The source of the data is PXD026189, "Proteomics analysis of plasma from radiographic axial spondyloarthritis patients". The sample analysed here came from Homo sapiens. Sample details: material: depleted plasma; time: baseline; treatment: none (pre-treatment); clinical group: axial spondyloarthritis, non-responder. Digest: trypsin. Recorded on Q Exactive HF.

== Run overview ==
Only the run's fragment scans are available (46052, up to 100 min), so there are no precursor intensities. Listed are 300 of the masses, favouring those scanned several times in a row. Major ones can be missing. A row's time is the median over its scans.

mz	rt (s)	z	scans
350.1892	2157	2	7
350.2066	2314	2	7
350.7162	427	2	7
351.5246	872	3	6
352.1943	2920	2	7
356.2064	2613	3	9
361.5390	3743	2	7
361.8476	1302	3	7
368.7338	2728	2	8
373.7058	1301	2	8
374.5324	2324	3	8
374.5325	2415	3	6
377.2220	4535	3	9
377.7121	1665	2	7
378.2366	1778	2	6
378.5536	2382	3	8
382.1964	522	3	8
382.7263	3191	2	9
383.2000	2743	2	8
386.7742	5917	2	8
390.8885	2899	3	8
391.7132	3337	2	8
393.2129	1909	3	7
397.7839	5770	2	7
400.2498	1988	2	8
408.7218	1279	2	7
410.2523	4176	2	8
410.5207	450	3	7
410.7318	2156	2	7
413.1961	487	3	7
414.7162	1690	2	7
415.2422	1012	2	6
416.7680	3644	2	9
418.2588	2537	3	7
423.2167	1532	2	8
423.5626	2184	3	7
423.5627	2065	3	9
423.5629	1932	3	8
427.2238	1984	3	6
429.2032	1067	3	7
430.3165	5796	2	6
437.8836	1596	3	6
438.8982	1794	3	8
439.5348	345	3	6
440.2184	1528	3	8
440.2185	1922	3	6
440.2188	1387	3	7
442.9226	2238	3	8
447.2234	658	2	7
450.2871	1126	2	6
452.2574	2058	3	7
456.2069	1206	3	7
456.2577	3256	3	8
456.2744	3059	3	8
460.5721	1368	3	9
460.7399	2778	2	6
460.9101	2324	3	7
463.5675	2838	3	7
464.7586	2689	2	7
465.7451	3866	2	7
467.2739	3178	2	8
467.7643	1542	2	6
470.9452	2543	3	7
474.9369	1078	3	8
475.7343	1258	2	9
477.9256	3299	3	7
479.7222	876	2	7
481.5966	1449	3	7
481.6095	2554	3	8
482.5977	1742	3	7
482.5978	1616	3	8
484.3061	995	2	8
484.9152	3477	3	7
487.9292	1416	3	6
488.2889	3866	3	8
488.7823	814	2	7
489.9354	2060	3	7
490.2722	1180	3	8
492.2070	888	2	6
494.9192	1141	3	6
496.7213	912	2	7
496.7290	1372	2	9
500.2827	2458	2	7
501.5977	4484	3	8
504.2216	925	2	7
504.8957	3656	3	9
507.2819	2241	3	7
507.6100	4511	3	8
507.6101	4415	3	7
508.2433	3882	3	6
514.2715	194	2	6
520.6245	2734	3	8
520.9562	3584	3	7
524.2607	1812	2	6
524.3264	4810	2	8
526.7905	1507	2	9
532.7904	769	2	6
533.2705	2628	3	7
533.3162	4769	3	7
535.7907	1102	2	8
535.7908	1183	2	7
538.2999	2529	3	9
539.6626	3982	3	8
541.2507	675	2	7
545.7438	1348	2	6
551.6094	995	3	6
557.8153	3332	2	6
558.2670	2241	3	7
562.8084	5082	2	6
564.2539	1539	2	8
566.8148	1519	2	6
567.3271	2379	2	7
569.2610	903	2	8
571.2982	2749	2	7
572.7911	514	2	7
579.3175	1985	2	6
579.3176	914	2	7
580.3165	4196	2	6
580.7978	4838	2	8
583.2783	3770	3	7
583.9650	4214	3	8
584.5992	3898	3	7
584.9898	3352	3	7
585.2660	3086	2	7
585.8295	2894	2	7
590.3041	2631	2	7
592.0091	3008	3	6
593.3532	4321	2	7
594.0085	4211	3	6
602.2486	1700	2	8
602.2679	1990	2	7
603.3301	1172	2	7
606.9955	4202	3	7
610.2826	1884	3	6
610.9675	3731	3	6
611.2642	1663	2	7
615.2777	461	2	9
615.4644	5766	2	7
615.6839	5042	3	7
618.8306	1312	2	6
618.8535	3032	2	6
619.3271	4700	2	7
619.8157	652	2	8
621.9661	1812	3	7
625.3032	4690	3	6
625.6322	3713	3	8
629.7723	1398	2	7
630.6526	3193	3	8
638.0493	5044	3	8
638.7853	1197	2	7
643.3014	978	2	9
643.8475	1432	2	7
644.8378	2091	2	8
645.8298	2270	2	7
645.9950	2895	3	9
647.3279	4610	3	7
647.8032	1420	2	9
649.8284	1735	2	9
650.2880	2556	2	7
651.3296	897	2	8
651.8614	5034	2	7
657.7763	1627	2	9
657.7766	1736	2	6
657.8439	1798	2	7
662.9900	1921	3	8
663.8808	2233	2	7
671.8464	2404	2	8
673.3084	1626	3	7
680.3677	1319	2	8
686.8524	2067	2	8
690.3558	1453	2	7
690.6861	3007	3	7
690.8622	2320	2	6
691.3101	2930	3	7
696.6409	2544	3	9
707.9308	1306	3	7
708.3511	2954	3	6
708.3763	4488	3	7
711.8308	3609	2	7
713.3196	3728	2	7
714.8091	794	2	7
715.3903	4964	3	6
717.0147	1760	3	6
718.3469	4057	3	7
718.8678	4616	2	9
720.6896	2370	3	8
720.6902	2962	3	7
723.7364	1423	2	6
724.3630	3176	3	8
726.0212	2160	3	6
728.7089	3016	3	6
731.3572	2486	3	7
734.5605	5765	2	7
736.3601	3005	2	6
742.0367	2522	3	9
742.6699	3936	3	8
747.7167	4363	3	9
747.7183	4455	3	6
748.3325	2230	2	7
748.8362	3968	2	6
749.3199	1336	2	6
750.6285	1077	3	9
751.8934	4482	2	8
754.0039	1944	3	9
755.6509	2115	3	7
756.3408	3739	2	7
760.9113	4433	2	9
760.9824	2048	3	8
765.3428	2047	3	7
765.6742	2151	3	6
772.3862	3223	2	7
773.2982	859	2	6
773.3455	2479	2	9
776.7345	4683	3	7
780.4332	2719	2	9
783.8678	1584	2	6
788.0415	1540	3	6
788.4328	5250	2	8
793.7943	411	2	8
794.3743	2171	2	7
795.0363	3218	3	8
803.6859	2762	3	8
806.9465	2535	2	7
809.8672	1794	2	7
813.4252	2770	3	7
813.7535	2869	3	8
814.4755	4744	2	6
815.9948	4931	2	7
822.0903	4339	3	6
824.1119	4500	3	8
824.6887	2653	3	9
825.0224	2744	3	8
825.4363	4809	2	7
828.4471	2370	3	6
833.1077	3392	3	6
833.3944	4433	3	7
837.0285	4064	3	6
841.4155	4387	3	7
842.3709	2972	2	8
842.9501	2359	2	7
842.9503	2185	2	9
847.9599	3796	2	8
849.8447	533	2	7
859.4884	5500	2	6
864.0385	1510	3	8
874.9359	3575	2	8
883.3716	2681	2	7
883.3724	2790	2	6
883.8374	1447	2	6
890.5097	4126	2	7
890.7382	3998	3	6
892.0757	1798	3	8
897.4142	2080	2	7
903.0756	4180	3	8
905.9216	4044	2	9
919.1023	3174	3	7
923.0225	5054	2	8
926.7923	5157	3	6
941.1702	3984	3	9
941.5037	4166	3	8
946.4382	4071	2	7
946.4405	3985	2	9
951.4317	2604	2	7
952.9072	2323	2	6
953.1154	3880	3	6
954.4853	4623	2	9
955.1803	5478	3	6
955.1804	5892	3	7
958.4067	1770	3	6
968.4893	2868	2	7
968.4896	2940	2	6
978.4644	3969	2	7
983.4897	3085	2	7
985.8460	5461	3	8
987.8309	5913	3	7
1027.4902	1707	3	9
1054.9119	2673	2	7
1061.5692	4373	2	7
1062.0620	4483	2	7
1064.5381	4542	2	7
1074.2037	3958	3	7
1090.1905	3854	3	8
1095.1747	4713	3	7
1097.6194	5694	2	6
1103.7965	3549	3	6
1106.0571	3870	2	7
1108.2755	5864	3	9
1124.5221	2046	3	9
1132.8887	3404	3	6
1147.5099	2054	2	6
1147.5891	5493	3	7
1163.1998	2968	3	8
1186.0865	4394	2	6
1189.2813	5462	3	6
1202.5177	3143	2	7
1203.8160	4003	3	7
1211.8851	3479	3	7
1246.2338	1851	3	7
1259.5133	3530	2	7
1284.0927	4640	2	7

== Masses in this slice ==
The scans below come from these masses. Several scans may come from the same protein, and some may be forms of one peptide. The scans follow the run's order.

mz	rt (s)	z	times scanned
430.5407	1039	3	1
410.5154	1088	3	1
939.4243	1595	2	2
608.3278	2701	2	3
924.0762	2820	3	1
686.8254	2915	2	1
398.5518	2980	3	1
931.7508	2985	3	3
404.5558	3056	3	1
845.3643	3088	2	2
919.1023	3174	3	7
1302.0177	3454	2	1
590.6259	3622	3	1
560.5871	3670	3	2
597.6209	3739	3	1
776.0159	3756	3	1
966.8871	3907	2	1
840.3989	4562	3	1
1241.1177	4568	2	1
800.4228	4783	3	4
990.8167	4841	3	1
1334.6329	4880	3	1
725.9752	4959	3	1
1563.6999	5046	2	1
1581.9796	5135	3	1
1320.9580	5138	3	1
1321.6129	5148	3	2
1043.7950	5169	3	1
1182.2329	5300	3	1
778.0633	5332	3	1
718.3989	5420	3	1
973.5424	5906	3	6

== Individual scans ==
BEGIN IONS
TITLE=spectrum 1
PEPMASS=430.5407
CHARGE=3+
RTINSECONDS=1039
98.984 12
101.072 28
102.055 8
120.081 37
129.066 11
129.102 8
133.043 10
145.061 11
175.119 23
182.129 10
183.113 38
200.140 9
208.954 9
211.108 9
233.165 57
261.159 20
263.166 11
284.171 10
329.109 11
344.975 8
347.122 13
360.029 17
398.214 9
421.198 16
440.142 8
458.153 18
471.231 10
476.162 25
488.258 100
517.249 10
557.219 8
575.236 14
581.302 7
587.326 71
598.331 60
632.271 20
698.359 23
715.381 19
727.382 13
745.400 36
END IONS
Explained peaks:
- 175.12: y1 +R
- 488.26: y4 +GQQ
- 587.33: y5 +V
- 715.38: y6 +Q
- 145.06: b2 +SG
- 347.12: b4 +SD
- 476.16: b5 +E
- 575.24: b6 +V
- 471.23: y4-NH3
- 698.36: y6-NH3
- 329.11: b4-H2O
- 458.15: b5-H2O
- 557.22: b6-H2O
- 101.07: Imm-Q
- 102.06: Imm-E
Candidate: SGSDEVQVGQQR
Certainty: firm
Protein: Complement C3 (C3, P01024)

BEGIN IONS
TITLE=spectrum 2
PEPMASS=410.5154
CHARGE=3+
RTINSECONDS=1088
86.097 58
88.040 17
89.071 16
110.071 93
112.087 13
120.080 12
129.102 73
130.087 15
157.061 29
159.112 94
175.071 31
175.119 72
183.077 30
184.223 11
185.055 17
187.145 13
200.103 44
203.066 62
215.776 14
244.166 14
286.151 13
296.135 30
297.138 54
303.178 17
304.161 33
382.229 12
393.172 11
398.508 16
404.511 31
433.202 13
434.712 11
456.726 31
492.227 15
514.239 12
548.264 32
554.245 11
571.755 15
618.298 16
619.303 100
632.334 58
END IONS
Explained peaks:
- 175.12: y1 +R
- 304.16: y2 +E
- 456.73: y7^2
- 514.24: y8^2 +D
- 571.76: y9^2 +D
- 203.07: b2 +SD
- 286.15: y2-H2O
- 185.06: b2-H2O
- 175.07: a2
- 404.51: precursor-H2O^3
- 86.10: Imm-L/I
- 88.04: Imm-D
- 112.09: Imm-R-NH3
Candidate: SDDKVTLEER and a calcium ion in place of two protons (+37.947 Da), position not fixed by the fragments
Certainty: good
Protein: Complement C3 (C3, P01024)

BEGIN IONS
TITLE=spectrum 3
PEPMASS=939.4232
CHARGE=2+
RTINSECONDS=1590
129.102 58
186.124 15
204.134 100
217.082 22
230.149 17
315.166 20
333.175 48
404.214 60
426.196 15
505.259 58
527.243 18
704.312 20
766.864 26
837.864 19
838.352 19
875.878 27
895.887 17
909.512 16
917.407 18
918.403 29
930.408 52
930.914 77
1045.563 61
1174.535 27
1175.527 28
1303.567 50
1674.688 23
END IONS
Explained peaks:
- 204.13: y2 +GK
- 333.18: y3 +E
- 404.21: y4 +A
- 505.26: y5 +T
- 1174.54: y11
- 1303.57: y12 +E
- 766.86: y14^2 +TK
- 217.08: b2 +SE
- 704.31: b6
- 1674.69: b15
- 837.86: b15^2
- 129.10: y1-H2O
- 186.12: y2-H2O
- 315.17: y3-H2O
- 930.41: precursor-H2O^2
- 930.91: precursor-NH3^2
- 230.15: int TK
Candidate: SEETKENEGFTVTAEGK plus a sodium ion in place of a proton (+21.982 Da), site not determined
Certainty: good
Protein: Complement C3 (C3, P01024)

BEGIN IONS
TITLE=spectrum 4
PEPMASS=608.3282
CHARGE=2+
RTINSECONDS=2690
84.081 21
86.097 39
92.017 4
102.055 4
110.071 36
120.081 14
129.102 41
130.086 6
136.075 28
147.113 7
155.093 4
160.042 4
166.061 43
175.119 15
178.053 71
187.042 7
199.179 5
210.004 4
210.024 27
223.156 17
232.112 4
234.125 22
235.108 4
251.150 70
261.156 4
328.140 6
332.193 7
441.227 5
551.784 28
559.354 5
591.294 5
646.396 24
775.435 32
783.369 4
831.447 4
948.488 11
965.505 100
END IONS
Explained peaks:
- 175.12: y1 +R
- 559.35: y5
- 646.40: y6 +S
- 775.44: y7 +E
- 965.51: y8 +W(+3.99)
- 551.78: y9^2 +H
- 251.15: b2 +IH
- 441.23: b3 +W(+3.99)
- 948.49: y8-NH3
- 223.16: a2
- 328.14: int HW(+3.99)
- 86.10: Imm-L/I
- 102.06: Imm-E
- 110.07: Imm-H
Candidate: IHW(+3.99)ESASLLR
Certainty: good
Protein: Complement C3 (C3, P01024)

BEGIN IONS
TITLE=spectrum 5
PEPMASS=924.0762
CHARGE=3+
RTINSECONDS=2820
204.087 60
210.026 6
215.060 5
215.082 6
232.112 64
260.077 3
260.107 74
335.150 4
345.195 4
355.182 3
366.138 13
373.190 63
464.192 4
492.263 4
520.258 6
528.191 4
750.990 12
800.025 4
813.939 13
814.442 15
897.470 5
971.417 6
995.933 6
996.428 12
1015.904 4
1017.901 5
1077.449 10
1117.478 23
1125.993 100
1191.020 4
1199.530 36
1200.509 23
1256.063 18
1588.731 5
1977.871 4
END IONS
Explained peaks:
- 335.15: y2 +C(+57.02)R
- 464.19: y3 +E
- 971.42: y7
- 1588.73: y13
- 995.93: y17^2
- 1077.45: y18^2 +Y
- 1125.99: y19^2 +P
- 1199.53: y20^2 +F
- 1256.06: y21^2 +L
- 260.11: b2 +C(+57.02)V
- 373.19: b3 +L
- 520.26: b4 +F
- 1117.48: y19-NH3^2
- 1191.02: y20-NH3^2
- 355.18: b3-H2O
- 232.11: a2
- 345.20: a3
- 492.26: a4
- 996.43: y17^2 13C
Candidate: C(+57.02)VLFPYGGC(+57.02)QGNGNKFYSEKEC(+57.02)R
Certainty: good
Protein: Protein AMBP (AMBP, P02760)

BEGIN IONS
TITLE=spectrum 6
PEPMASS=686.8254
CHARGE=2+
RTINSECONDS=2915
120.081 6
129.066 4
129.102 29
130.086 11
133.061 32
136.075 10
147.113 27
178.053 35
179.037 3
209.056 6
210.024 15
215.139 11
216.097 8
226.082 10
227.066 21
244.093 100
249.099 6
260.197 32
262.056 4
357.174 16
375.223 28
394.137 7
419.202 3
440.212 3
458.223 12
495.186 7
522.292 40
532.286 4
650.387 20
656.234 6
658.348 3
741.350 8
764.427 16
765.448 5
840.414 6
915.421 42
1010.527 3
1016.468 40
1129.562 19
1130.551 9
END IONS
Explained peaks:
- 147.11: y1 +K
- 260.20: y2 +L
- 375.22: y3 +D
- 522.29: y4 +F
- 650.39: y5 +K
- 764.43: y6 +N
- 915.42: y7 +C(+47.98)
- 1016.47: y8 +T
- 1129.56: y9 +L
- 244.09: b2 +DQ
- 357.17: b3 +L
- 458.22: b4 +T
- 129.10: y1-H2O
- 130.09: y1-NH3
- 226.08: b2-H2O
- 227.07: b2-NH3
- 440.21: b4-H2O
- 216.10: a2
- 215.14: int LT
- 394.14: int C(+47.98)NK
- 495.19: int TC(+47.98)NK
- 120.08: Imm-F
Candidate: DQLTC(+47.98)NKFDLK
Certainty: good
Protein: Complement C3 (C3, P01024)

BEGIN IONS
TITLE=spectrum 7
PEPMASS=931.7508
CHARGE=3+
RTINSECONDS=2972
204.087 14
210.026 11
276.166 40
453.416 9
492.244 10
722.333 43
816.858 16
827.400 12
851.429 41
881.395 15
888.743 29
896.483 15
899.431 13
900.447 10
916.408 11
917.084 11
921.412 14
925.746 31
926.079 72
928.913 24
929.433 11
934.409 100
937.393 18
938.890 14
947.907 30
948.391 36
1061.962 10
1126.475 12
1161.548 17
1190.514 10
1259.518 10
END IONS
Explained peaks:
- 276.17: y2 +TR
- 492.24: y4 +SE
- 722.33: y6 +TE
- 934.41: y8 +PD
- 1161.55: y10 +QV
- 928.91: y17^2
- 1061.96: y19^2 +D(+37.95)I
- 1126.48: y20^2 +E
- 1190.51: y21^2 +K
- 937.39: b8
- 816.86: b15^2
- 1259.52: b23^2
- 916.41: y8-H2O
- 921.41: b17-H2O^2
- 925.75: precursor-H2O^3
- 926.08: precursor-NH3^3
Candidate: EGVQKEDIPPADLSDQVPDTESETR, carrying a calcium ion in place of two protons (+37.947 Da) at an undetermined site
Certainty: tentative
Protein: Complement C3 (C3, P01024), if the peptide is right

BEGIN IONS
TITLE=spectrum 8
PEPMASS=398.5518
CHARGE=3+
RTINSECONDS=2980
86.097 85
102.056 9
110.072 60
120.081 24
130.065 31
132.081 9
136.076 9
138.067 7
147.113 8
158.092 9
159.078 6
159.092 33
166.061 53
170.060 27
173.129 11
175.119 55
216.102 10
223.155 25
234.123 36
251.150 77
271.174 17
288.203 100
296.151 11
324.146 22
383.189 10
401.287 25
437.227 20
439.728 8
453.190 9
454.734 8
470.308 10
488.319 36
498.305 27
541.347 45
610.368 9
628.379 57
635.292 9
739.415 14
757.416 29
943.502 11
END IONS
Against scan 4, this peptide measures about 22.01 Da lighter. The peaks in common include scan 4's b2 and y1. Moved by the same mass: scan 4's y8 to 943.50.
Explained peaks:
- 175.12: y1 +R
- 288.20: y2 +L
- 401.29: y3 +L
- 488.32: y4 +S
- 628.38: y6 +S(-18.01)A
- 757.42: y7 +E
- 943.50: y8 +W
- 251.15: b2 +IH
- 437.23: b3 +W
- 635.29: b5 +ES(-18.01)
- 158.09: y1-NH3
- 271.17: y2-NH3
- 470.31: y4-H2O
- 541.35: y5-H2O
- 610.37: y6-H2O
- 739.42: y7-H2O
- 223.16: a2
- 159.08: int AS
- 296.15: int HW-CO
- 324.15: int HW
- 453.19: int HWE
- 86.10: Imm-L/I
- 102.06: Imm-E
- 110.07: Imm-H
- 159.09: Imm-W
Candidate: IHWES(-18.01)ASLLR
Certainty: tentative
Alternatives: IHWESAS(-18.01)LLR (speculative)
These differ only in where the modification sits.
Protein: Complement C3 (C3, P01024), if the peptide is right

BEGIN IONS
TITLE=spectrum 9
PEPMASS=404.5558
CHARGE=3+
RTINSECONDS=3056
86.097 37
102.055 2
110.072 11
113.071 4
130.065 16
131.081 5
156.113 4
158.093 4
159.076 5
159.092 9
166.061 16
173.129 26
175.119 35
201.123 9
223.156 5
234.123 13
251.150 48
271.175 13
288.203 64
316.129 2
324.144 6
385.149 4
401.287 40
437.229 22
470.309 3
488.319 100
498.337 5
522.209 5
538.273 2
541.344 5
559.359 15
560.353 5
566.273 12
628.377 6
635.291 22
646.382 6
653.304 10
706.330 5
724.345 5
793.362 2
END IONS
Relative to scan 4, this peptide measures about 4.00 Da lighter. Shared peaks include scan 4's b2, y1, y5 and y6. Shifted by that mass: scan 4's b3 to 437.23.
Explained peaks:
- 175.12: y1 +R
- 288.20: y2 +L
- 401.29: y3 +L
- 488.32: y4 +S
- 559.36: y5 +A
- 646.38: y6 +S
- 251.15: b2 +IH
- 437.23: b3 +W
- 566.27: b4 +E
- 653.30: b5 +S
- 724.35: b6 +A
- 158.09: y1-NH3
- 271.18: y2-NH3
- 470.31: y4-H2O
- 541.34: y5-H2O
- 628.38: y6-H2O
- 635.29: b5-H2O
- 706.33: b6-H2O
- 793.36: b7-H2O
- 223.16: a2
- 538.27: a4
- 131.08: int SA-CO
- 159.08: int SA
- 173.13: int SL-CO
- 201.12: int SL
- 316.13: int WE
- 324.14: int HW
- 86.10: Imm-L/I
- 102.06: Imm-E
- 110.07: Imm-H
- 159.09: Imm-W
Candidate: IHWESASLLR
Certainty: firm
Protein: Complement C3 (C3, P01024)

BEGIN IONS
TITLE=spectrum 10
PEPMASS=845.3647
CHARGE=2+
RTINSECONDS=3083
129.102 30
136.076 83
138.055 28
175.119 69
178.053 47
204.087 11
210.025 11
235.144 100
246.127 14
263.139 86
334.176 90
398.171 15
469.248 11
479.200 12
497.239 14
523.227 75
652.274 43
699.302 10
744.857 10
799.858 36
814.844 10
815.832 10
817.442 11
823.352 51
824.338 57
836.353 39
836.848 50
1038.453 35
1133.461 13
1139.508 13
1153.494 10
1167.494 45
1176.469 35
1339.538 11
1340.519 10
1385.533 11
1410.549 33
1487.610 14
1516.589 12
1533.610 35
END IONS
Explained peaks:
- 175.12: y1 +R
- 523.23: y4 +SC(+57.02)T
- 652.27: y5 +E
- 263.14: b2 +VY
- 334.18: b3 +A
- 497.24: b4 +Y
- 1038.45: b8
- 1167.49: b9 +E
- 1176.47: y9-NH3
- 1410.55: y11-NH3
- 235.14: a2
- 1139.51: a9
- 836.35: precursor-H2O^2
- 836.85: precursor-NH3^2
- 398.17: int YAY
- 136.08: Imm-Y
Candidate: VYAYYNLEESC(+57.02)TR with a sodium ion in place of a proton (+21.982 Da); the site is not settled
Certainty: good
Protein: Complement C3 (C3, P01024)

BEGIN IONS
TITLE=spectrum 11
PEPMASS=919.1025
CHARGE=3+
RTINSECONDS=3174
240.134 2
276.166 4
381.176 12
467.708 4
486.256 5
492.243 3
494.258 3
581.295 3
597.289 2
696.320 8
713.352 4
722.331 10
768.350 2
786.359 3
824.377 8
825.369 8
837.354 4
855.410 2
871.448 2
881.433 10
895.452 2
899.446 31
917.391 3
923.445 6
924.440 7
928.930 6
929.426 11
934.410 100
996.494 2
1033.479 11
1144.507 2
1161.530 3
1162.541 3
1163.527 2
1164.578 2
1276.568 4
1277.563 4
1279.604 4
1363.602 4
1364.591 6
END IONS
Explained peaks:
- 276.17: y2 +TR
- 492.24: y4 +SE
- 722.33: y6 +TE
- 837.35: y7 +D
- 934.41: y8 +P
- 467.71: y8^2
- 1033.48: y9 +V
- 1161.53: y10 +Q
- 1276.57: y11 +D
- 1363.60: y12 +S
- 928.93: y17^2
- 786.36: b7
- 899.45: b8 +I
- 996.49: b9 +P
- 1164.58: b11 +PA
- 1279.60: b12 +D
- 917.39: y8-NH3
- 1144.51: y10-NH3
- 1162.54: y21-H2O^2
- 768.35: b7-H2O
- 881.43: b8-H2O
- 871.45: a8
- 381.18: int PPAD
- 486.26: int KEDI
- 494.26: int PPADL
- 581.30: int PPADLS
- 929.43: y17^2 13C
- 1277.56: y11 13C
Candidate: EGVQKEDIPPADLSDQVPDTESETR
Certainty: firm
Protein: Complement C3 (C3, P01024)

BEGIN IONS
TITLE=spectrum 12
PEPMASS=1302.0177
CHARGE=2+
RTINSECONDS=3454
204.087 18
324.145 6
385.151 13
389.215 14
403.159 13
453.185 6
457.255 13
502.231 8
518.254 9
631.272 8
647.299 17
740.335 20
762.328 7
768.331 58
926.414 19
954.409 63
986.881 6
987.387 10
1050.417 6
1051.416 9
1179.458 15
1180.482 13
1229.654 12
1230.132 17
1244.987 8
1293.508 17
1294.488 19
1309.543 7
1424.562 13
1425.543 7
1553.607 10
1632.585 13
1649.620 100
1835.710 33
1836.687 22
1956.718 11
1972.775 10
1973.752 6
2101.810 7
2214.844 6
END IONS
Explained peaks:
- 389.22: y3 +NQK
- 518.25: y4 +E
- 647.30: y5 +E
- 762.33: y6 +D
- 1050.42: y8 +C(+57.02)Q
- 1179.46: y9 +E
- 1294.49: y10 +D
- 1649.62: y13 +PEE
- 1835.71: y14 +W
- 1972.78: y15 +H
- 986.88: y15^2
- 2101.81: y16 +E
- 1051.42: y16^2
- 403.16: b3 +DTW
- 502.23: b4 +V
- 631.27: b5 +E
- 768.33: b6 +H
- 954.41: b7 +W
- 1309.54: b10 +PEE
- 1424.56: b11 +D
- 1553.61: b12 +E
- 1956.72: b15 +C(+57.02)QD
- 2214.84: b17 +EE
- 1632.59: y13-NH3
- 385.15: b3-H2O
- 740.34: a6
- 926.41: a7
- 1293.51: precursor-NH3^2
- 324.15: int HW
- 453.19: int EHW
- 987.39: y15^2 13C
Candidate: DTWVEHWPEEDEC(+57.02)QDEENQK
Certainty: firm
Protein: Complement C3 (C3, P01024)

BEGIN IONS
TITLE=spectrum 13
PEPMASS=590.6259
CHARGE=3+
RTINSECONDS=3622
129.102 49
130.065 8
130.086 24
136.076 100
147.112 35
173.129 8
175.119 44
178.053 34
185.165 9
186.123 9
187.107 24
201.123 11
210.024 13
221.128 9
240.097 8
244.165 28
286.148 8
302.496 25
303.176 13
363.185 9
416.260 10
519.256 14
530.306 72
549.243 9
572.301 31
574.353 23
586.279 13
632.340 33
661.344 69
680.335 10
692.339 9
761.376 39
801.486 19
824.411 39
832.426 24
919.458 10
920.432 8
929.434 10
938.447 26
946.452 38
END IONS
Explained peaks:
- 175.12: y1 +R
- 303.18: y2 +Q
- 416.26: y3 +L
- 530.31: y4 +N
- 661.34: y5 +M
- 824.41: y6 +Y
- 938.45: y7 +N
- 519.26: b5
- 632.34: b6 +L
- 761.38: b7 +E
- 832.43: b8 +A
- 946.45: b9 +N
- 286.15: y2-NH3
- 929.43: b9-NH3
- 136.08: Imm-Y
Candidate: KAGDFLEANYMNLQR
Certainty: firm
Protein: Complement C3 (C3, P01024)

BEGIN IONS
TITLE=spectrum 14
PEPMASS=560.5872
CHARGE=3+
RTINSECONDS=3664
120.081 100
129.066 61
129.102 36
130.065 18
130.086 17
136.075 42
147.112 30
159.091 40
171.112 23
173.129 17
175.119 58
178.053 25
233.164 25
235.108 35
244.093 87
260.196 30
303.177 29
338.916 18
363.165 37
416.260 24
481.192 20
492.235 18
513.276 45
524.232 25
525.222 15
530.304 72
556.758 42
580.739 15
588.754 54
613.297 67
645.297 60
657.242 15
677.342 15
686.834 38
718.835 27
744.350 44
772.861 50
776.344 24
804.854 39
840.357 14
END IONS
Relative to scan 13, this peptide measures about 90.12 Da lighter. The peaks in common include that scan's y1, y2, y3 and y4.
Explained peaks:
- 175.12: y1 +R
- 303.18: y2 +Q
- 416.26: y3 +L
- 530.30: y4 +N
- 677.34: y5 +M(+15.99)
- 588.75: y9^2
- 645.30: y10^2 +L
- 718.84: y11^2 +F
- 776.34: y12^2 +D
- 804.85: y13^2 +G
- 129.07: b2 +AG
- 244.09: b3 +D
- 840.36: b8
- 513.28: y4-NH3
- 556.76: y9-CH4SO^2
- 613.30: y10-CH4SO^2
- 686.83: y11-CH4SO^2
- 744.35: y12-CH4SO^2
- 772.86: y13-CH4SO^2
- 120.08: Imm-F
- 136.08: Imm-Y
Candidate: AGDFLEANYM(+15.99)NLQR with a sodium ion in place of a proton (+21.982 Da) (unlocalised)
Certainty: good
Protein: Complement C3 (C3, P01024)

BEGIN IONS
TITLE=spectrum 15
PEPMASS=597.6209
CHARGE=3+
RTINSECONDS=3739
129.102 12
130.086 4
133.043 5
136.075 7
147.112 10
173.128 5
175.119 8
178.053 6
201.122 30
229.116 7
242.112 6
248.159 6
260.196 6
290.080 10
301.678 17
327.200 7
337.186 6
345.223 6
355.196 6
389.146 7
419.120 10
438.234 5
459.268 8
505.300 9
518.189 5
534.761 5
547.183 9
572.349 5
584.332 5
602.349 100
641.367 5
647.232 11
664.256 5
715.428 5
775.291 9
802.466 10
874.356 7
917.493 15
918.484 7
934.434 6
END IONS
Explained peaks:
- 147.11: y1 +K
- 248.16: y2 +T
- 505.30: y5 +GSI
- 602.35: y6 +P
- 301.68: y6^2
- 715.43: y7 +L
- 802.47: y8 +S
- 917.49: y9 +N(+0.98)
- 229.12: b2 +DI
- 389.15: b3 +C(+57.02)
- 518.19: b4 +E
- 647.23: b5 +E
- 775.29: b6 +Q
- 874.36: b7 +V
- 129.10: y1-H2O
- 130.09: y1-NH3
- 584.33: y6-H2O
- 201.12: a2
- 242.11: int PGS
- 290.08: int C(+57.02)E
- 355.20: int SLPG
- 419.12: int C(+57.02)EE
- 547.18: int C(+57.02)EEQ
- 133.04: Imm-C(cam)
Candidate: DIC(+57.02)EEQVN(+0.98)SLPGSITK
Certainty: firm
Protein: Complement C3 (C3, P01024)

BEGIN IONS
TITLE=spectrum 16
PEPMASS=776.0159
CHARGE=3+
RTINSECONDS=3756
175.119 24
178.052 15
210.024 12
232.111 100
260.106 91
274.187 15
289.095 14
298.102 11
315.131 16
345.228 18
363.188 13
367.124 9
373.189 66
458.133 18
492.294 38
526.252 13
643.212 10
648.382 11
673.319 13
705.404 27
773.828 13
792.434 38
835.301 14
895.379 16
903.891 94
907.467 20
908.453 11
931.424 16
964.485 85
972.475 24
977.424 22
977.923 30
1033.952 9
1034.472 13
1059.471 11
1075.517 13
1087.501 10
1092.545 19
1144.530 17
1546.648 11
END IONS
Relative to scan 5, the neutral mass is about 444.18 Da lighter. Shared peaks include that scan's b2 and b3. Moved by the same mass, divided by the ion's charge: that scan's y13 to 1144.53 (y10 here), y17^2 to 773.83 (y14^2 here), y19^2 to 903.89 (y16^2 here), y20^2 to 977.42 (y17^2 here), y21^2 to 1033.95 (y18^2 here).
Explained peaks:
- 363.19: y3 +SEK
- 526.25: y4 +Y
- 673.32: y5 +F
- 972.48: y8 +GNK
- 1087.50: y9 +N(+0.98)
- 1144.53: y10 +G
- 1546.65: y14
- 773.83: y14^2
- 903.89: y16^2 +PY
- 977.42: y17^2 +F
- 1033.95: y18^2 +L
- 260.11: b2 +C(+57.02)V
- 373.19: b3 +L
- 895.38: y16-NH3^2
- 232.11: a2
- 289.10: int C(+57.02)Q
- 977.92: y17^2 13C
Candidate: C(+57.02)VLFPYGGC(+57.02)QGN(+0.98)GNKFYSEK
Certainty: firm
Protein: Protein AMBP (AMBP, P02760)

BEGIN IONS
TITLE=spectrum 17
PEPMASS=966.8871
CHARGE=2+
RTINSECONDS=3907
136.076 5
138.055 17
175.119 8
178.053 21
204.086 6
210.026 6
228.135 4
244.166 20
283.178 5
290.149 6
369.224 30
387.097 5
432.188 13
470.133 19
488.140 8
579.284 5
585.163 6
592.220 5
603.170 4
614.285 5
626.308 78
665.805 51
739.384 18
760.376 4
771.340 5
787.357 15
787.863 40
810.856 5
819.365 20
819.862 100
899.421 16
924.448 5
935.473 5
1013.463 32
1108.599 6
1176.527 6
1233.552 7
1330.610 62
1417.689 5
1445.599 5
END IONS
Explained peaks:
- 175.12: y1 +R
- 369.22: y3 +PP
- 626.31: y5 +PC(+57.02)
- 739.38: y6 +L
- 899.42: y7 +C(+57.02)
- 1013.46: y8 +N
- 1176.53: y9 +Y
- 1233.55: y10 +G
- 1330.61: y11 +P
- 665.81: y11^2
- 387.10: b3 +C(+57.02)EN(-17.03)
- 488.14: b4 +T
- 603.17: b5 +D
- 470.13: b4-H2O
- 585.16: b5-H2O
- 432.19: int PGYN
- 592.22: int PGYNC(+57.02)
- 136.08: Imm-Y
Candidate: C(+57.02)EN(-17.03)TDPGYNC(+57.02)LPC(+57.02)PPR
Certainty: fair
Protein: Thrombospondin-1 (THBS1, P07996), if the peptide is right

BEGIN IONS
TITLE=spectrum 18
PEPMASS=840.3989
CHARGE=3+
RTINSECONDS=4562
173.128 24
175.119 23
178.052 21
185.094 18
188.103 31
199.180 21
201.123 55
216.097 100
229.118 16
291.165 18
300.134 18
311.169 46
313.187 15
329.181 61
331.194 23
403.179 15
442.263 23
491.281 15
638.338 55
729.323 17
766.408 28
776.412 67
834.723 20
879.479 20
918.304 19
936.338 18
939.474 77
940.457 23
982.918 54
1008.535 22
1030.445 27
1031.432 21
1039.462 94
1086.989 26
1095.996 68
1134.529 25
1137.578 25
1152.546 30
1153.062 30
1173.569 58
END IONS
Explained peaks:
- 982.92: y16^2
- 1039.46: y17^2 +I
- 1096.00: y18^2 +I
- 1152.55: y19^2 +L
- 216.10: b2 +NT
- 329.18: b3 +L
- 442.26: b4 +I
- 1086.99: y18-H2O^2
- 311.17: b3-H2O
- 188.10: a2
- 834.72: precursor-NH3^3
Candidate: NTLIIYLDKVSHSEDDC(+57.02)LAFK with a calcium ion in place of two protons (+37.947 Da) (unlocalised)
Certainty: tentative
Protein: Complement C3 (C3, P01024), if the peptide is right

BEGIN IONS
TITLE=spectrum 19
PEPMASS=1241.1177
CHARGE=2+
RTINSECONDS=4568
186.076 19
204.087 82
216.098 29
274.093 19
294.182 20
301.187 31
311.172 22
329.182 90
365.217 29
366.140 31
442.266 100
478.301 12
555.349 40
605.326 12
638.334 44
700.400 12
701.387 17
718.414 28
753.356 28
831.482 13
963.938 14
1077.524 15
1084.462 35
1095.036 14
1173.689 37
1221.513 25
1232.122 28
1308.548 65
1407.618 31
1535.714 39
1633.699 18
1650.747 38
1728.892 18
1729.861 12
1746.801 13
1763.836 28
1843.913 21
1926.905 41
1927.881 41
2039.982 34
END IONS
Explained peaks:
- 294.18: y2 +FK
- 365.22: y3 +A
- 478.30: y4 +L
- 638.33: y5 +C(+57.02)
- 753.36: y6 +D
- 1084.46: y9 +SED
- 1221.51: y10 +H
- 1308.55: y11 +S
- 1407.62: y12 +V
- 1535.71: y13 +K
- 1650.75: y14 +D
- 1763.84: y15 +L
- 1926.91: y16 +Y
- 963.94: y16^2
- 2039.98: y17 +I
- 216.10: b2 +NT
- 329.18: b3 +L
- 442.27: b4 +I
- 555.35: b5 +I
- 718.41: b6 +Y
- 1173.69: b10
- 1728.89: b15
- 1843.91: b16 +D
- 1633.70: y14-NH3
- 1746.80: y15-NH3
- 311.17: b3-H2O
- 700.40: b6-H2O
- 701.39: b6-NH3
- 301.19: a3
- 1232.12: precursor-H2O^2
Candidate: NTLIIYLDKVSHSEDDC(+57.02)LAFK
Certainty: firm
Protein: Complement C3 (C3, P01024)

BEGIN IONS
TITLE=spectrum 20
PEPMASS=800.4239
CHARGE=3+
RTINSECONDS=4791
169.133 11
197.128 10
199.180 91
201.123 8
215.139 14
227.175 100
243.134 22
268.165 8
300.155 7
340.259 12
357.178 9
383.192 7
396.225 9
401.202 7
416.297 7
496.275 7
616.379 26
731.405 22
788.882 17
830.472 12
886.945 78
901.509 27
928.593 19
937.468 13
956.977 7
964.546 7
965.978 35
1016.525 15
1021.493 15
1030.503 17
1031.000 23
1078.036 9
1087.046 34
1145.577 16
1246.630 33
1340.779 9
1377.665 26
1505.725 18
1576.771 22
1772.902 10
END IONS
Explained peaks:
- 416.30: y3 +RLK
- 616.38: y5 +AE
- 731.41: y6 +D
- 830.47: y7 +V
- 901.51: y8 +A
- 1145.58: y10 +ED
- 1246.63: y11 +T
- 1377.67: y12 +M
- 1505.73: y13 +Q
- 1576.77: y14 +A
- 788.88: y14^2
- 886.95: y16^2 +PV
- 937.47: y17^2 +T
- 965.98: y18^2 +G
- 1030.50: y19^2 +Q(+0.98)
- 1087.05: y20^2 +L
- 227.18: b2 +IL
- 340.26: b3 +L
- 956.98: y18-H2O^2
- 1021.49: y19-H2O^2
- 1078.04: y20-H2O^2
- 199.18: a2
- 169.13: int PV-CO
- 197.13: int PV
- 215.14: int LQ(+0.98)-CO
- 243.13: int LQ(+0.98)
- 268.17: int PVA
- 300.16: int LQ(+0.98)G
- 357.18: int AVDA
- 396.23: int PVAQ
- 401.20: int LQ(+0.98)GT
- 1031.00: y19^2 13C
Candidate: ILLQ(+0.98)GTPVAQMTEDAVDAERLK
Certainty: firm
Protein: Complement C3 (C3, P01024)

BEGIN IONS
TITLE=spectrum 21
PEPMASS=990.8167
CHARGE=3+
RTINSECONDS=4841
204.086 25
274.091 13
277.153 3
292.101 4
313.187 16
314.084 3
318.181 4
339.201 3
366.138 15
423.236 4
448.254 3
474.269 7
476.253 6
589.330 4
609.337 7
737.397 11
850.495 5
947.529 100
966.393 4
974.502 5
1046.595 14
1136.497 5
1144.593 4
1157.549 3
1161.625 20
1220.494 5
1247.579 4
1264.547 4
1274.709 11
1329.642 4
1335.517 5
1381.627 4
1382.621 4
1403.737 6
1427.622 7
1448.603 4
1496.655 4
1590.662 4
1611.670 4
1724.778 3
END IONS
Explained peaks:
- 423.24: y3 +FTR
- 609.34: y5 +SV
- 737.40: y6 +Q
- 947.53: y8 +PI
- 474.27: y8^2
- 1046.60: y9 +V
- 1161.63: y10 +D
- 1274.71: y11 +L
- 1403.74: y12 +E
- 1329.64: y22^2
- 313.19: b3 +AQL
- 476.25: b4 +Y
- 589.33: b5 +I
- 1381.63: b11
- 1496.66: b12 +N(+0.98)
- 1144.59: y10-NH3
- 448.25: a4
- 277.15: int LY
- 339.20: int PIQ
- 1382.62: b11 13C
Candidate: AQLYIDC(+57.02)EKMEN(+0.98)AELDVPIQSVFTR
Certainty: tentative
Alternatives: AQLYIDC(+57.02)EKMENAELDVPIQSVFTR as its M+1 isotope (speculative)
A deamidated peptide is hard to tell from a heavier isotope of the unmodified one.
Protein: Thrombospondin-1 (THBS1, P07996)

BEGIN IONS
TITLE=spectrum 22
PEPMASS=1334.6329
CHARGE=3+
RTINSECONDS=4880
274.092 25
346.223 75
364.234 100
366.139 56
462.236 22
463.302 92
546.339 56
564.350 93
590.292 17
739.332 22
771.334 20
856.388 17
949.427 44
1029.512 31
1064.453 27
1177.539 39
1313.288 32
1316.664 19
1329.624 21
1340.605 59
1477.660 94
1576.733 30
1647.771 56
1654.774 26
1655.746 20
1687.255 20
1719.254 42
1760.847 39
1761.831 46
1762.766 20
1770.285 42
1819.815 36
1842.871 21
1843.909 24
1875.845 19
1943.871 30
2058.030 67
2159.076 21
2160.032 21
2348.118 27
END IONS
Explained peaks:
- 462.24: y3 +WEK
- 590.29: y4 +Q
- 949.43: y7 +ETE
- 1064.45: y8 +D
- 1177.54: y9 +L
- 1340.61: y10 +Y
- 1477.66: y11 +H
- 739.33: y11^2
- 1576.73: y12 +V
- 1647.77: y13 +A
- 1760.85: y14 +I
- 2058.03: y17 +PTV
- 1029.51: y17^2
- 2159.08: y18 +T
- 1719.25: y30^2
- 1875.85: y33^2 +IVT
- 364.23: b3 +HLI
- 463.30: b4 +V
- 564.35: b5 +T
- 771.33: b14^2
- 1654.77: b15 +I
- 856.39: b16^2 +G
- 1943.87: b18 +MT
- 1842.87: y15-NH3
- 346.22: b3-H2O
- 546.34: b5-H2O
- 1761.83: b32-NH3^2
Candidate: HLIVTPSGC(+57.02)GEQN(+0.98)M(+15.99)IGMTPTVIAVHYLDETEQWEK as its M+1 isotope
Certainty: tentative
Alternatives: HLIVTPSGC(+57.02)GEQ(+0.98)NM(+15.99)IGMTPTVIAVHYLDETEQWEK as its M+1 isotope (speculative)
Protein: Complement C3 (C3, P01024)

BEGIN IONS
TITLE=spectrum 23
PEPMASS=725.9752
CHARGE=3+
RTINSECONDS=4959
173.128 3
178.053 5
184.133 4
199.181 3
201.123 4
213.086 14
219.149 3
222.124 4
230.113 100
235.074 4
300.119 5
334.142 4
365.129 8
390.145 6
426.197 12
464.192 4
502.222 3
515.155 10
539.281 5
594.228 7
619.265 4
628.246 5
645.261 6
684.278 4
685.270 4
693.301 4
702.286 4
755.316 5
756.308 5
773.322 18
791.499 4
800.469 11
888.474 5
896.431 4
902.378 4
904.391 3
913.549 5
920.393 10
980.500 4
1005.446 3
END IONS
Explained peaks:
- 230.11: y2 +PN
- 390.15: y3 +C(+57.02)
- 594.23: y5 +FG
- 693.30: y6 +V
- 645.26: b5
- 702.29: b6 +G
- 773.32: b7 +A
- 920.39: b8 +F
- 213.09: y2-NH3
- 515.16: b4-NH3
- 628.25: b5-NH3
- 684.28: b6-H2O
- 755.32: b7-H2O
- 902.38: b8-H2O
- 235.07: int SM(+15.99)
- 334.14: int SM(+15.99)V
- 365.13: int FGC(+57.02)
- 464.19: int VFGC(+57.02)
Candidate: QC(+57.02)QDLGAFTESM(+15.99)VVFGC(+57.02)PN
Certainty: good
Protein: Complement C3 (C3, P01024)

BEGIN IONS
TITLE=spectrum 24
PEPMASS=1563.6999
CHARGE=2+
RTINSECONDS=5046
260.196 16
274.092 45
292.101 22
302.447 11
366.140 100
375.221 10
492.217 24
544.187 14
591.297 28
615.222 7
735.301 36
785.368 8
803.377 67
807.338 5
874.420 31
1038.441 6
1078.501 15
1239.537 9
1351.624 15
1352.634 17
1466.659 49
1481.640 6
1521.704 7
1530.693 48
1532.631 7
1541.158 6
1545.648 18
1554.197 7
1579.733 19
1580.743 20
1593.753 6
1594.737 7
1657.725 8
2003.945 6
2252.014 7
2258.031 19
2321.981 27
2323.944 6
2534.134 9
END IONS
Explained peaks:
- 260.20: y2 +LK
- 375.22: y3 +D
- 591.30: y5 +TD
- 803.38: y7 +PD
- 874.42: y8 +A
- 1078.50: y10 +GF
- 1657.73: y15
- 492.22: b4
- 735.30: b6 +QD
- 1038.44: b9 +ATM
- 1351.62: b12 +SIL
- 1466.66: b13 +D
- 1579.73: b14 +I
- 785.37: y7-H2O
- 544.19: int PDTDD
- 1352.63: b12 13C
- 1580.74: b14 13C
Candidate: YRGDQDATMSILDISM(+15.99)MTGFAPDTDDLK as its M+3 isotope
Certainty: tentative
Alternatives: YRGDQDATMSILDISMM(+15.99)TGFAPDTDDLK as its M+3 isotope (speculative)
These differ only in where the modification sits.
Protein: Complement C3 (C3, P01024)

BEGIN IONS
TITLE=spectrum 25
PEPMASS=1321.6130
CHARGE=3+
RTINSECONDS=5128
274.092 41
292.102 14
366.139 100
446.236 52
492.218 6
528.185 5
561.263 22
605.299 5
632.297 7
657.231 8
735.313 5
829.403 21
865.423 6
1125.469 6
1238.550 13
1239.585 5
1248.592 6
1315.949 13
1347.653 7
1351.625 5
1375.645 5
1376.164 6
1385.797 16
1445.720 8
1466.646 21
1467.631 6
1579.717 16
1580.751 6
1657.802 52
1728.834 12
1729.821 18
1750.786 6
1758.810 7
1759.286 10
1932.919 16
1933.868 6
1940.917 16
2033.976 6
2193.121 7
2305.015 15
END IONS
Explained peaks:
- 446.24: y4
- 561.26: y5 +N(+0.98)
- 632.30: y6 +A
- 1445.72: y13
- 1657.80: y15 +PD
- 829.40: y15^2
- 1728.83: y16 +A
- 1932.92: y18 +GF
- 2033.98: y19 +T
- 1248.59: y23^2
- 492.22: b4
- 735.31: b6 +QD
- 1125.47: b10
- 1238.55: b11 +I
- 1351.63: b12 +L
- 1466.65: b13 +D
- 1579.72: b14 +I
- 2305.02: b21
- 1758.81: b32^2
- 1239.59: y23-H2O^2
Candidate: YRGDQDATMSILDISMMTGFAPDTDDLKQLAN(+0.98)GVDR as its M+1 isotope
Certainty: good
Protein: Complement C3 (C3, P01024)

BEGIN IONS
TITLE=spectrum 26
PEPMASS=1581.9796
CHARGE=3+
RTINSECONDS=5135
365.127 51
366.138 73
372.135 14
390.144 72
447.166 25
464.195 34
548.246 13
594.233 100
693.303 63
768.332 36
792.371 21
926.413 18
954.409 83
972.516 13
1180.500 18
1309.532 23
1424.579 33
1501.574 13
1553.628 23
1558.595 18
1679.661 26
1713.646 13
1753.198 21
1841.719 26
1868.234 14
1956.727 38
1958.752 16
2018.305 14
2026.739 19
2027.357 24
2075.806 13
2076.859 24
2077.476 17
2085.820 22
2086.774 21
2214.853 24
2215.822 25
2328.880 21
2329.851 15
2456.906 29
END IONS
Against scan 12, the neutral mass is about 2140.90 Da heavier. Recurring here: scan 12's b6, b7, b10, b11, b12 and b15.
Explained peaks:
- 390.14: y3 +C(+57.02)PN
- 447.17: y4 +G
- 594.23: y5 +F
- 693.30: y6 +V
- 792.37: y7 +V
- 768.33: b6
- 954.41: b7 +W
- 1180.50: b9 +PE
- 1309.53: b10 +E
- 1424.58: b11 +D
- 1553.63: b12 +E
- 1713.65: b13 +C(+57.02)
- 1841.72: b14 +Q
- 1956.73: b15 +D
- 2328.88: b18 +EEN
- 2456.91: b19 +Q
- 1558.60: b24^2
- 372.14: y3-H2O
- 926.41: a7
- 365.13: int FGC(+57.02)
- 464.20: int VFGC(+57.02)
Candidate: DTWVEHWPEEDEC(+57.02)QDEENQKQC(+57.02)QDLGAFTESMVVFGC(+57.02)PN
Certainty: good
Protein: Complement C3 (C3, P01024)

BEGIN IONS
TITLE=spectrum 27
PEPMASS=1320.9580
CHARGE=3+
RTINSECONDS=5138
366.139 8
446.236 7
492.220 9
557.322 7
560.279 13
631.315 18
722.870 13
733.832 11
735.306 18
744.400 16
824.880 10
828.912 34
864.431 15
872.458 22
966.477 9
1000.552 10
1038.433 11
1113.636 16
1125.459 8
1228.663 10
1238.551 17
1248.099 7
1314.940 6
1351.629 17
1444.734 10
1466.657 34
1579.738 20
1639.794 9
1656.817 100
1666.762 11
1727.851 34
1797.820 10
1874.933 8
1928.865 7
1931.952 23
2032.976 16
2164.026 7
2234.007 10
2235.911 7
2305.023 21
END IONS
Explained peaks:
- 446.24: y4
- 560.28: y5 +N
- 631.32: y6 +A
- 744.40: y7 +L
- 872.46: y8 +Q
- 1000.55: y9 +K
- 1113.64: y10 +L
- 557.32: y10^2
- 1228.66: y11 +D
- 1444.73: y13 +TD
- 722.87: y13^2
- 1656.82: y15 +PD
- 828.91: y15^2
- 1727.85: y16 +A
- 864.43: y16^2
- 1874.93: y17 +F
- 1931.95: y18 +G
- 966.48: y18^2
- 2032.98: y19 +T
- 2164.03: y20 +M
- 1248.10: y23^2 +ISM
- 492.22: b4
- 735.31: b6 +QD
- 1038.43: b9 +ATM
- 1125.46: b10 +S
- 1238.55: b11 +I
- 1351.63: b12 +L
- 1466.66: b13 +D
- 733.83: b13^2
- 1579.74: b14 +I
- 1666.76: b15 +S
- 1797.82: b16 +M
- 1928.87: b17 +M
- 2234.01: b20 +TGF
- 2305.02: b21 +A
- 1639.79: y15-NH3
- 824.88: b15-H2O^2
- 1314.94: precursor-H2O^3
Candidate: YRGDQDATMSILDISMMTGFAPDTDDLKQLANGVDR
Certainty: firm
Protein: Complement C3 (C3, P01024)

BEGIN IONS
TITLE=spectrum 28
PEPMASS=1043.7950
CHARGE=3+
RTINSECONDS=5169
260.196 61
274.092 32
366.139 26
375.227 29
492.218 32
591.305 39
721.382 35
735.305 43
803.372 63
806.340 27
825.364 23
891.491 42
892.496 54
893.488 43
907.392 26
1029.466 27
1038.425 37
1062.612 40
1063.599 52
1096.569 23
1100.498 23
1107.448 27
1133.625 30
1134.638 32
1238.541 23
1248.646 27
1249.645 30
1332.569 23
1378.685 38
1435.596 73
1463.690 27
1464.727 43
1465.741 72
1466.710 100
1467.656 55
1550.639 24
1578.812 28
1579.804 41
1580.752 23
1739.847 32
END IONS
Explained peaks:
- 260.20: y2 +LK
- 375.23: y3 +D
- 591.31: y5 +TD
- 825.36: y7 +PD(+21.98)
- 1100.50: y10 +GFA
- 1332.57: y12 +MT
- 1550.64: y14 +SM
- 492.22: b4
- 735.31: b6 +QD
- 806.34: b7 +A
- 907.39: b8 +T
- 1038.43: b9 +M
- 1238.54: b11 +SI
- 1435.60: b26^2
- 1107.45: b10-H2O
Candidate: YRGDQDATMSILDISMMTGFAPDTDDLK plus a sodium ion in place of a proton (+21.982 Da), site not determined
Certainty: tentative
Protein: Complement C3 (C3, P01024), if the peptide is right

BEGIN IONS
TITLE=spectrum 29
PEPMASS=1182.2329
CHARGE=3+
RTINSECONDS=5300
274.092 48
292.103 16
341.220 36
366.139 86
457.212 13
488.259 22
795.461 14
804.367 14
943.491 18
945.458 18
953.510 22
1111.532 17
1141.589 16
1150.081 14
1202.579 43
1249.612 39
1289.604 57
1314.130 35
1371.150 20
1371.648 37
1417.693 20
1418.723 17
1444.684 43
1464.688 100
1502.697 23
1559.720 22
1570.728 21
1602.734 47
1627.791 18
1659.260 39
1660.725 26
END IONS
Explained peaks:
- 488.26: y4
- 943.49: y8
- 1202.58: y11 +GSD
- 1289.60: y12 +S
- 1417.69: y13 +K
- 945.46: y17^2
- 1371.15: y24^2
- 1444.68: y25^2 +F
- 1602.73: y28^2 +SND
- 1659.26: y29^2 +L
- 341.22: b3 +VQL
- 1570.73: y28-CH4SO^2
- 1371.65: y24^2 13C
Candidate: VQLSNDFDEYIM(+15.99)AIEQ(+0.98)TIKSGSDEVQVGQQR
Certainty: fair
Protein: Complement C3 (C3, P01024), if the peptide is right

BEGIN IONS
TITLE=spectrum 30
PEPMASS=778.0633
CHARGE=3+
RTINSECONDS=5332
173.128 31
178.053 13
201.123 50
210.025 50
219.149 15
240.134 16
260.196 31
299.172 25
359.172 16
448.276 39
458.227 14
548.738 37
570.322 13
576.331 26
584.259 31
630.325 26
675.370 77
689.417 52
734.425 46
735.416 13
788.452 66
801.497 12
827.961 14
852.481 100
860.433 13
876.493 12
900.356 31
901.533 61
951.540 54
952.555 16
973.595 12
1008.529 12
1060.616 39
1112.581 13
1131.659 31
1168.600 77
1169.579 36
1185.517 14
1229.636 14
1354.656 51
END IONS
Explained peaks:
- 675.37: y6
- 788.45: y7 +I
- 901.53: y8 +L
- 900.36: b8
- 1185.52: b11 +LTA
- 201.12: y2-NH3
- 458.23: y4-NH3
- 570.32: y5-H2O
- 548.74: b10-H2O^2
- 584.26: b11-H2O^2
Candidate: NNN(-17.03)EKDMALTAFVLISLQEAK
Certainty: speculative
Alternatives: N(-17.03)NNEKDMALTAFVLISLQEAK (speculative); NN(-17.03)NEKDMALTAFVLISLQEAK (speculative)
These differ only in where the modification sits.
Protein: Complement C3 (C3, P01024), if the peptide is right

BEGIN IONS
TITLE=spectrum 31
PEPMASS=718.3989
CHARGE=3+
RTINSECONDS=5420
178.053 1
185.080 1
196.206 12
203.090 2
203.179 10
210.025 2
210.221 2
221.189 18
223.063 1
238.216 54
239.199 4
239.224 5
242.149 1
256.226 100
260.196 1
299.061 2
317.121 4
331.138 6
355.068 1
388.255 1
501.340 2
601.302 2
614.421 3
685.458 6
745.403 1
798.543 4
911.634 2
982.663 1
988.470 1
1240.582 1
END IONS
Explained peaks:
- 260.20: y2 +LK
- 388.26: y3 +Q
- 501.34: y4 +L
- 614.42: y5 +L
- 685.46: y6 +A
- 798.54: y7 +L
- 911.63: y8 +L
- 982.66: y9 +A
- 242.15: b2 +QL
- 601.30: b5-H2O
Candidate: QLYN(+0.98)VEATSYALLALLQLK as its M+1 isotope
Certainty: good
Protein: Complement C3 (C3, P01024)

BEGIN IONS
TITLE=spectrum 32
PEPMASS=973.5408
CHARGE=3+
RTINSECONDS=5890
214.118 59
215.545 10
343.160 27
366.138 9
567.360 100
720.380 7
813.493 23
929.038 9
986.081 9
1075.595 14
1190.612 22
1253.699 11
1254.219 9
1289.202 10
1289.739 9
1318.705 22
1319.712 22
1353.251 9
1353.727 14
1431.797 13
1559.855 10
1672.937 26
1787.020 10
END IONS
Explained peaks:
- 567.36: y5
- 813.49: y7 +FV
- 1075.60: y9 +FD
- 1190.61: y10 +D
- 1318.71: y11 +K
- 1431.80: y12 +L
- 1559.86: y13 +Q
- 1672.94: y14 +L
- 929.04: y16^2 +AL
- 1353.25: y24^2
- 214.12: b2 +NV
- 343.16: b3 +E
- 1319.71: y11 13C
Candidate: NVEATSYALLALLQLKDFDFVPPVVR
Certainty: good
Protein: Complement C3 (C3, P01024)

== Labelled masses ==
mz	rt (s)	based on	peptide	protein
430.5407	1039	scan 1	SGSDEVQVGQQR	C3
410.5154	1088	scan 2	SDDKVTLEER with a calcium ion in place of two protons (+37.947 Da); the site is not settled	C3
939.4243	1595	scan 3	SEETKENEGFTVTAEGK, carrying a sodium ion in place of a proton (+21.982 Da) at an undetermined site	C3
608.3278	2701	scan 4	IHW(+3.99)ESASLLR	C3
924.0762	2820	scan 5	C(+57.02)VLFPYGGC(+57.02)QGNGNKFYSEKEC(+57.02)R	AMBP
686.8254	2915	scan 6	DQLTC(+47.98)NKFDLK	C3
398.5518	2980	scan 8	IHWES(-18.01)ASLLR (uncertain)	C3, if the peptide is right
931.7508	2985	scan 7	EGVQKEDIPPADLSDQVPDTESETR plus a calcium ion in place of two protons (+37.947 Da), site not determined (only a guess)	C3, if the peptide is right
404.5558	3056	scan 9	IHWESASLLR	C3
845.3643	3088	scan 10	VYAYYNLEESC(+57.02)TR with a sodium ion in place of a proton (+21.982 Da) (unlocalised)	C3
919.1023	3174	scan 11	EGVQKEDIPPADLSDQVPDTESETR	C3
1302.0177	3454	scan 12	DTWVEHWPEEDEC(+57.02)QDEENQK	C3
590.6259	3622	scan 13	KAGDFLEANYMNLQR	C3
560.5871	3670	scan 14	AGDFLEANYM(+15.99)NLQR + a sodium ion in place of a proton (+21.982 Da) (site open)	C3
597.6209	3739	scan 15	DIC(+57.02)EEQVN(+0.98)SLPGSITK	C3
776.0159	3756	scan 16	C(+57.02)VLFPYGGC(+57.02)QGN(+0.98)GNKFYSEK	AMBP
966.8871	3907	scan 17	C(+57.02)EN(-17.03)TDPGYNC(+57.02)LPC(+57.02)PPR (uncertain)	THBS1, if the peptide is right
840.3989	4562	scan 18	NTLIIYLDKVSHSEDDC(+57.02)LAFK plus a calcium ion in place of two protons (+37.947 Da), site not determined (only a guess)	C3, if the peptide is right
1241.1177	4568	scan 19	NTLIIYLDKVSHSEDDC(+57.02)LAFK	C3
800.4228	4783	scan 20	ILLQ(+0.98)GTPVAQMTEDAVDAERLK	C3
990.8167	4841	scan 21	AQLYIDC(+57.02)EKMEN(+0.98)AELDVPIQSVFTR (uncertain)	THBS1
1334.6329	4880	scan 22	HLIVTPSGC(+57.02)GEQN(+0.98)M(+15.99)IGMTPTVIAVHYLDETEQWEK as its M+1 isotope (uncertain)	C3
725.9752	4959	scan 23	QC(+57.02)QDLGAFTESM(+15.99)VVFGC(+57.02)PN	C3
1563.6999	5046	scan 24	YRGDQDATMSILDISM(+15.99)MTGFAPDTDDLK as its M+3 isotope (site uncertain)	C3
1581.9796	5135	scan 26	DTWVEHWPEEDEC(+57.02)QDEENQKQC(+57.02)QDLGAFTESMVVFGC(+57.02)PN	C3
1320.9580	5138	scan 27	YRGDQDATMSILDISMMTGFAPDTDDLKQLANGVDR	C3
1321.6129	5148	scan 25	YRGDQDATMSILDISMMTGFAPDTDDLKQLAN(+0.98)GVDR as its M+1 isotope	C3
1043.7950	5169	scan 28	YRGDQDATMSILDISMMTGFAPDTDDLK, carrying a sodium ion in place of a proton (+21.982 Da) at an undetermined site (only a guess)	C3, if the peptide is right
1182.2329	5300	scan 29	VQLSNDFDEYIM(+15.99)AIEQ(+0.98)TIKSGSDEVQVGQQR (uncertain)	C3, if the peptide is right
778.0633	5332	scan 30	NNN(-17.03)EKDMALTAFVLISLQEAK (only a guess)	C3, if the peptide is right
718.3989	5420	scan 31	QLYN(+0.98)VEATSYALLALLQLK as its M+1 isotope	C3
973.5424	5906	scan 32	NVEATSYALLALLQLKDFDFVPPVVR	C3

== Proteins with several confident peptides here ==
- Scans 1, 2, 3, 4, 6, 9, 10, 11, 12, 13, 14, 15, 19, 20, 22, 23, 24, 25, 26, 27, 31 and 32: 20 peptides of Complement C3 (C3, P01024). These scans cover residues 955-1036, 1156-1185, 1226-1254, 1311-1337, 1354-1364, 1392-1427, 1442-1462, 1479-1491, 1523-1532, 1571-1582 and 1625-1663 of its 1663 residues. Scans 7, 8, 18, 28, 29 and 30 may belong here too.
- Scans 5 and 16: 2 peptides of Protein AMBP (AMBP, P02760). These scans cover residues 312-334 of its 352 residues.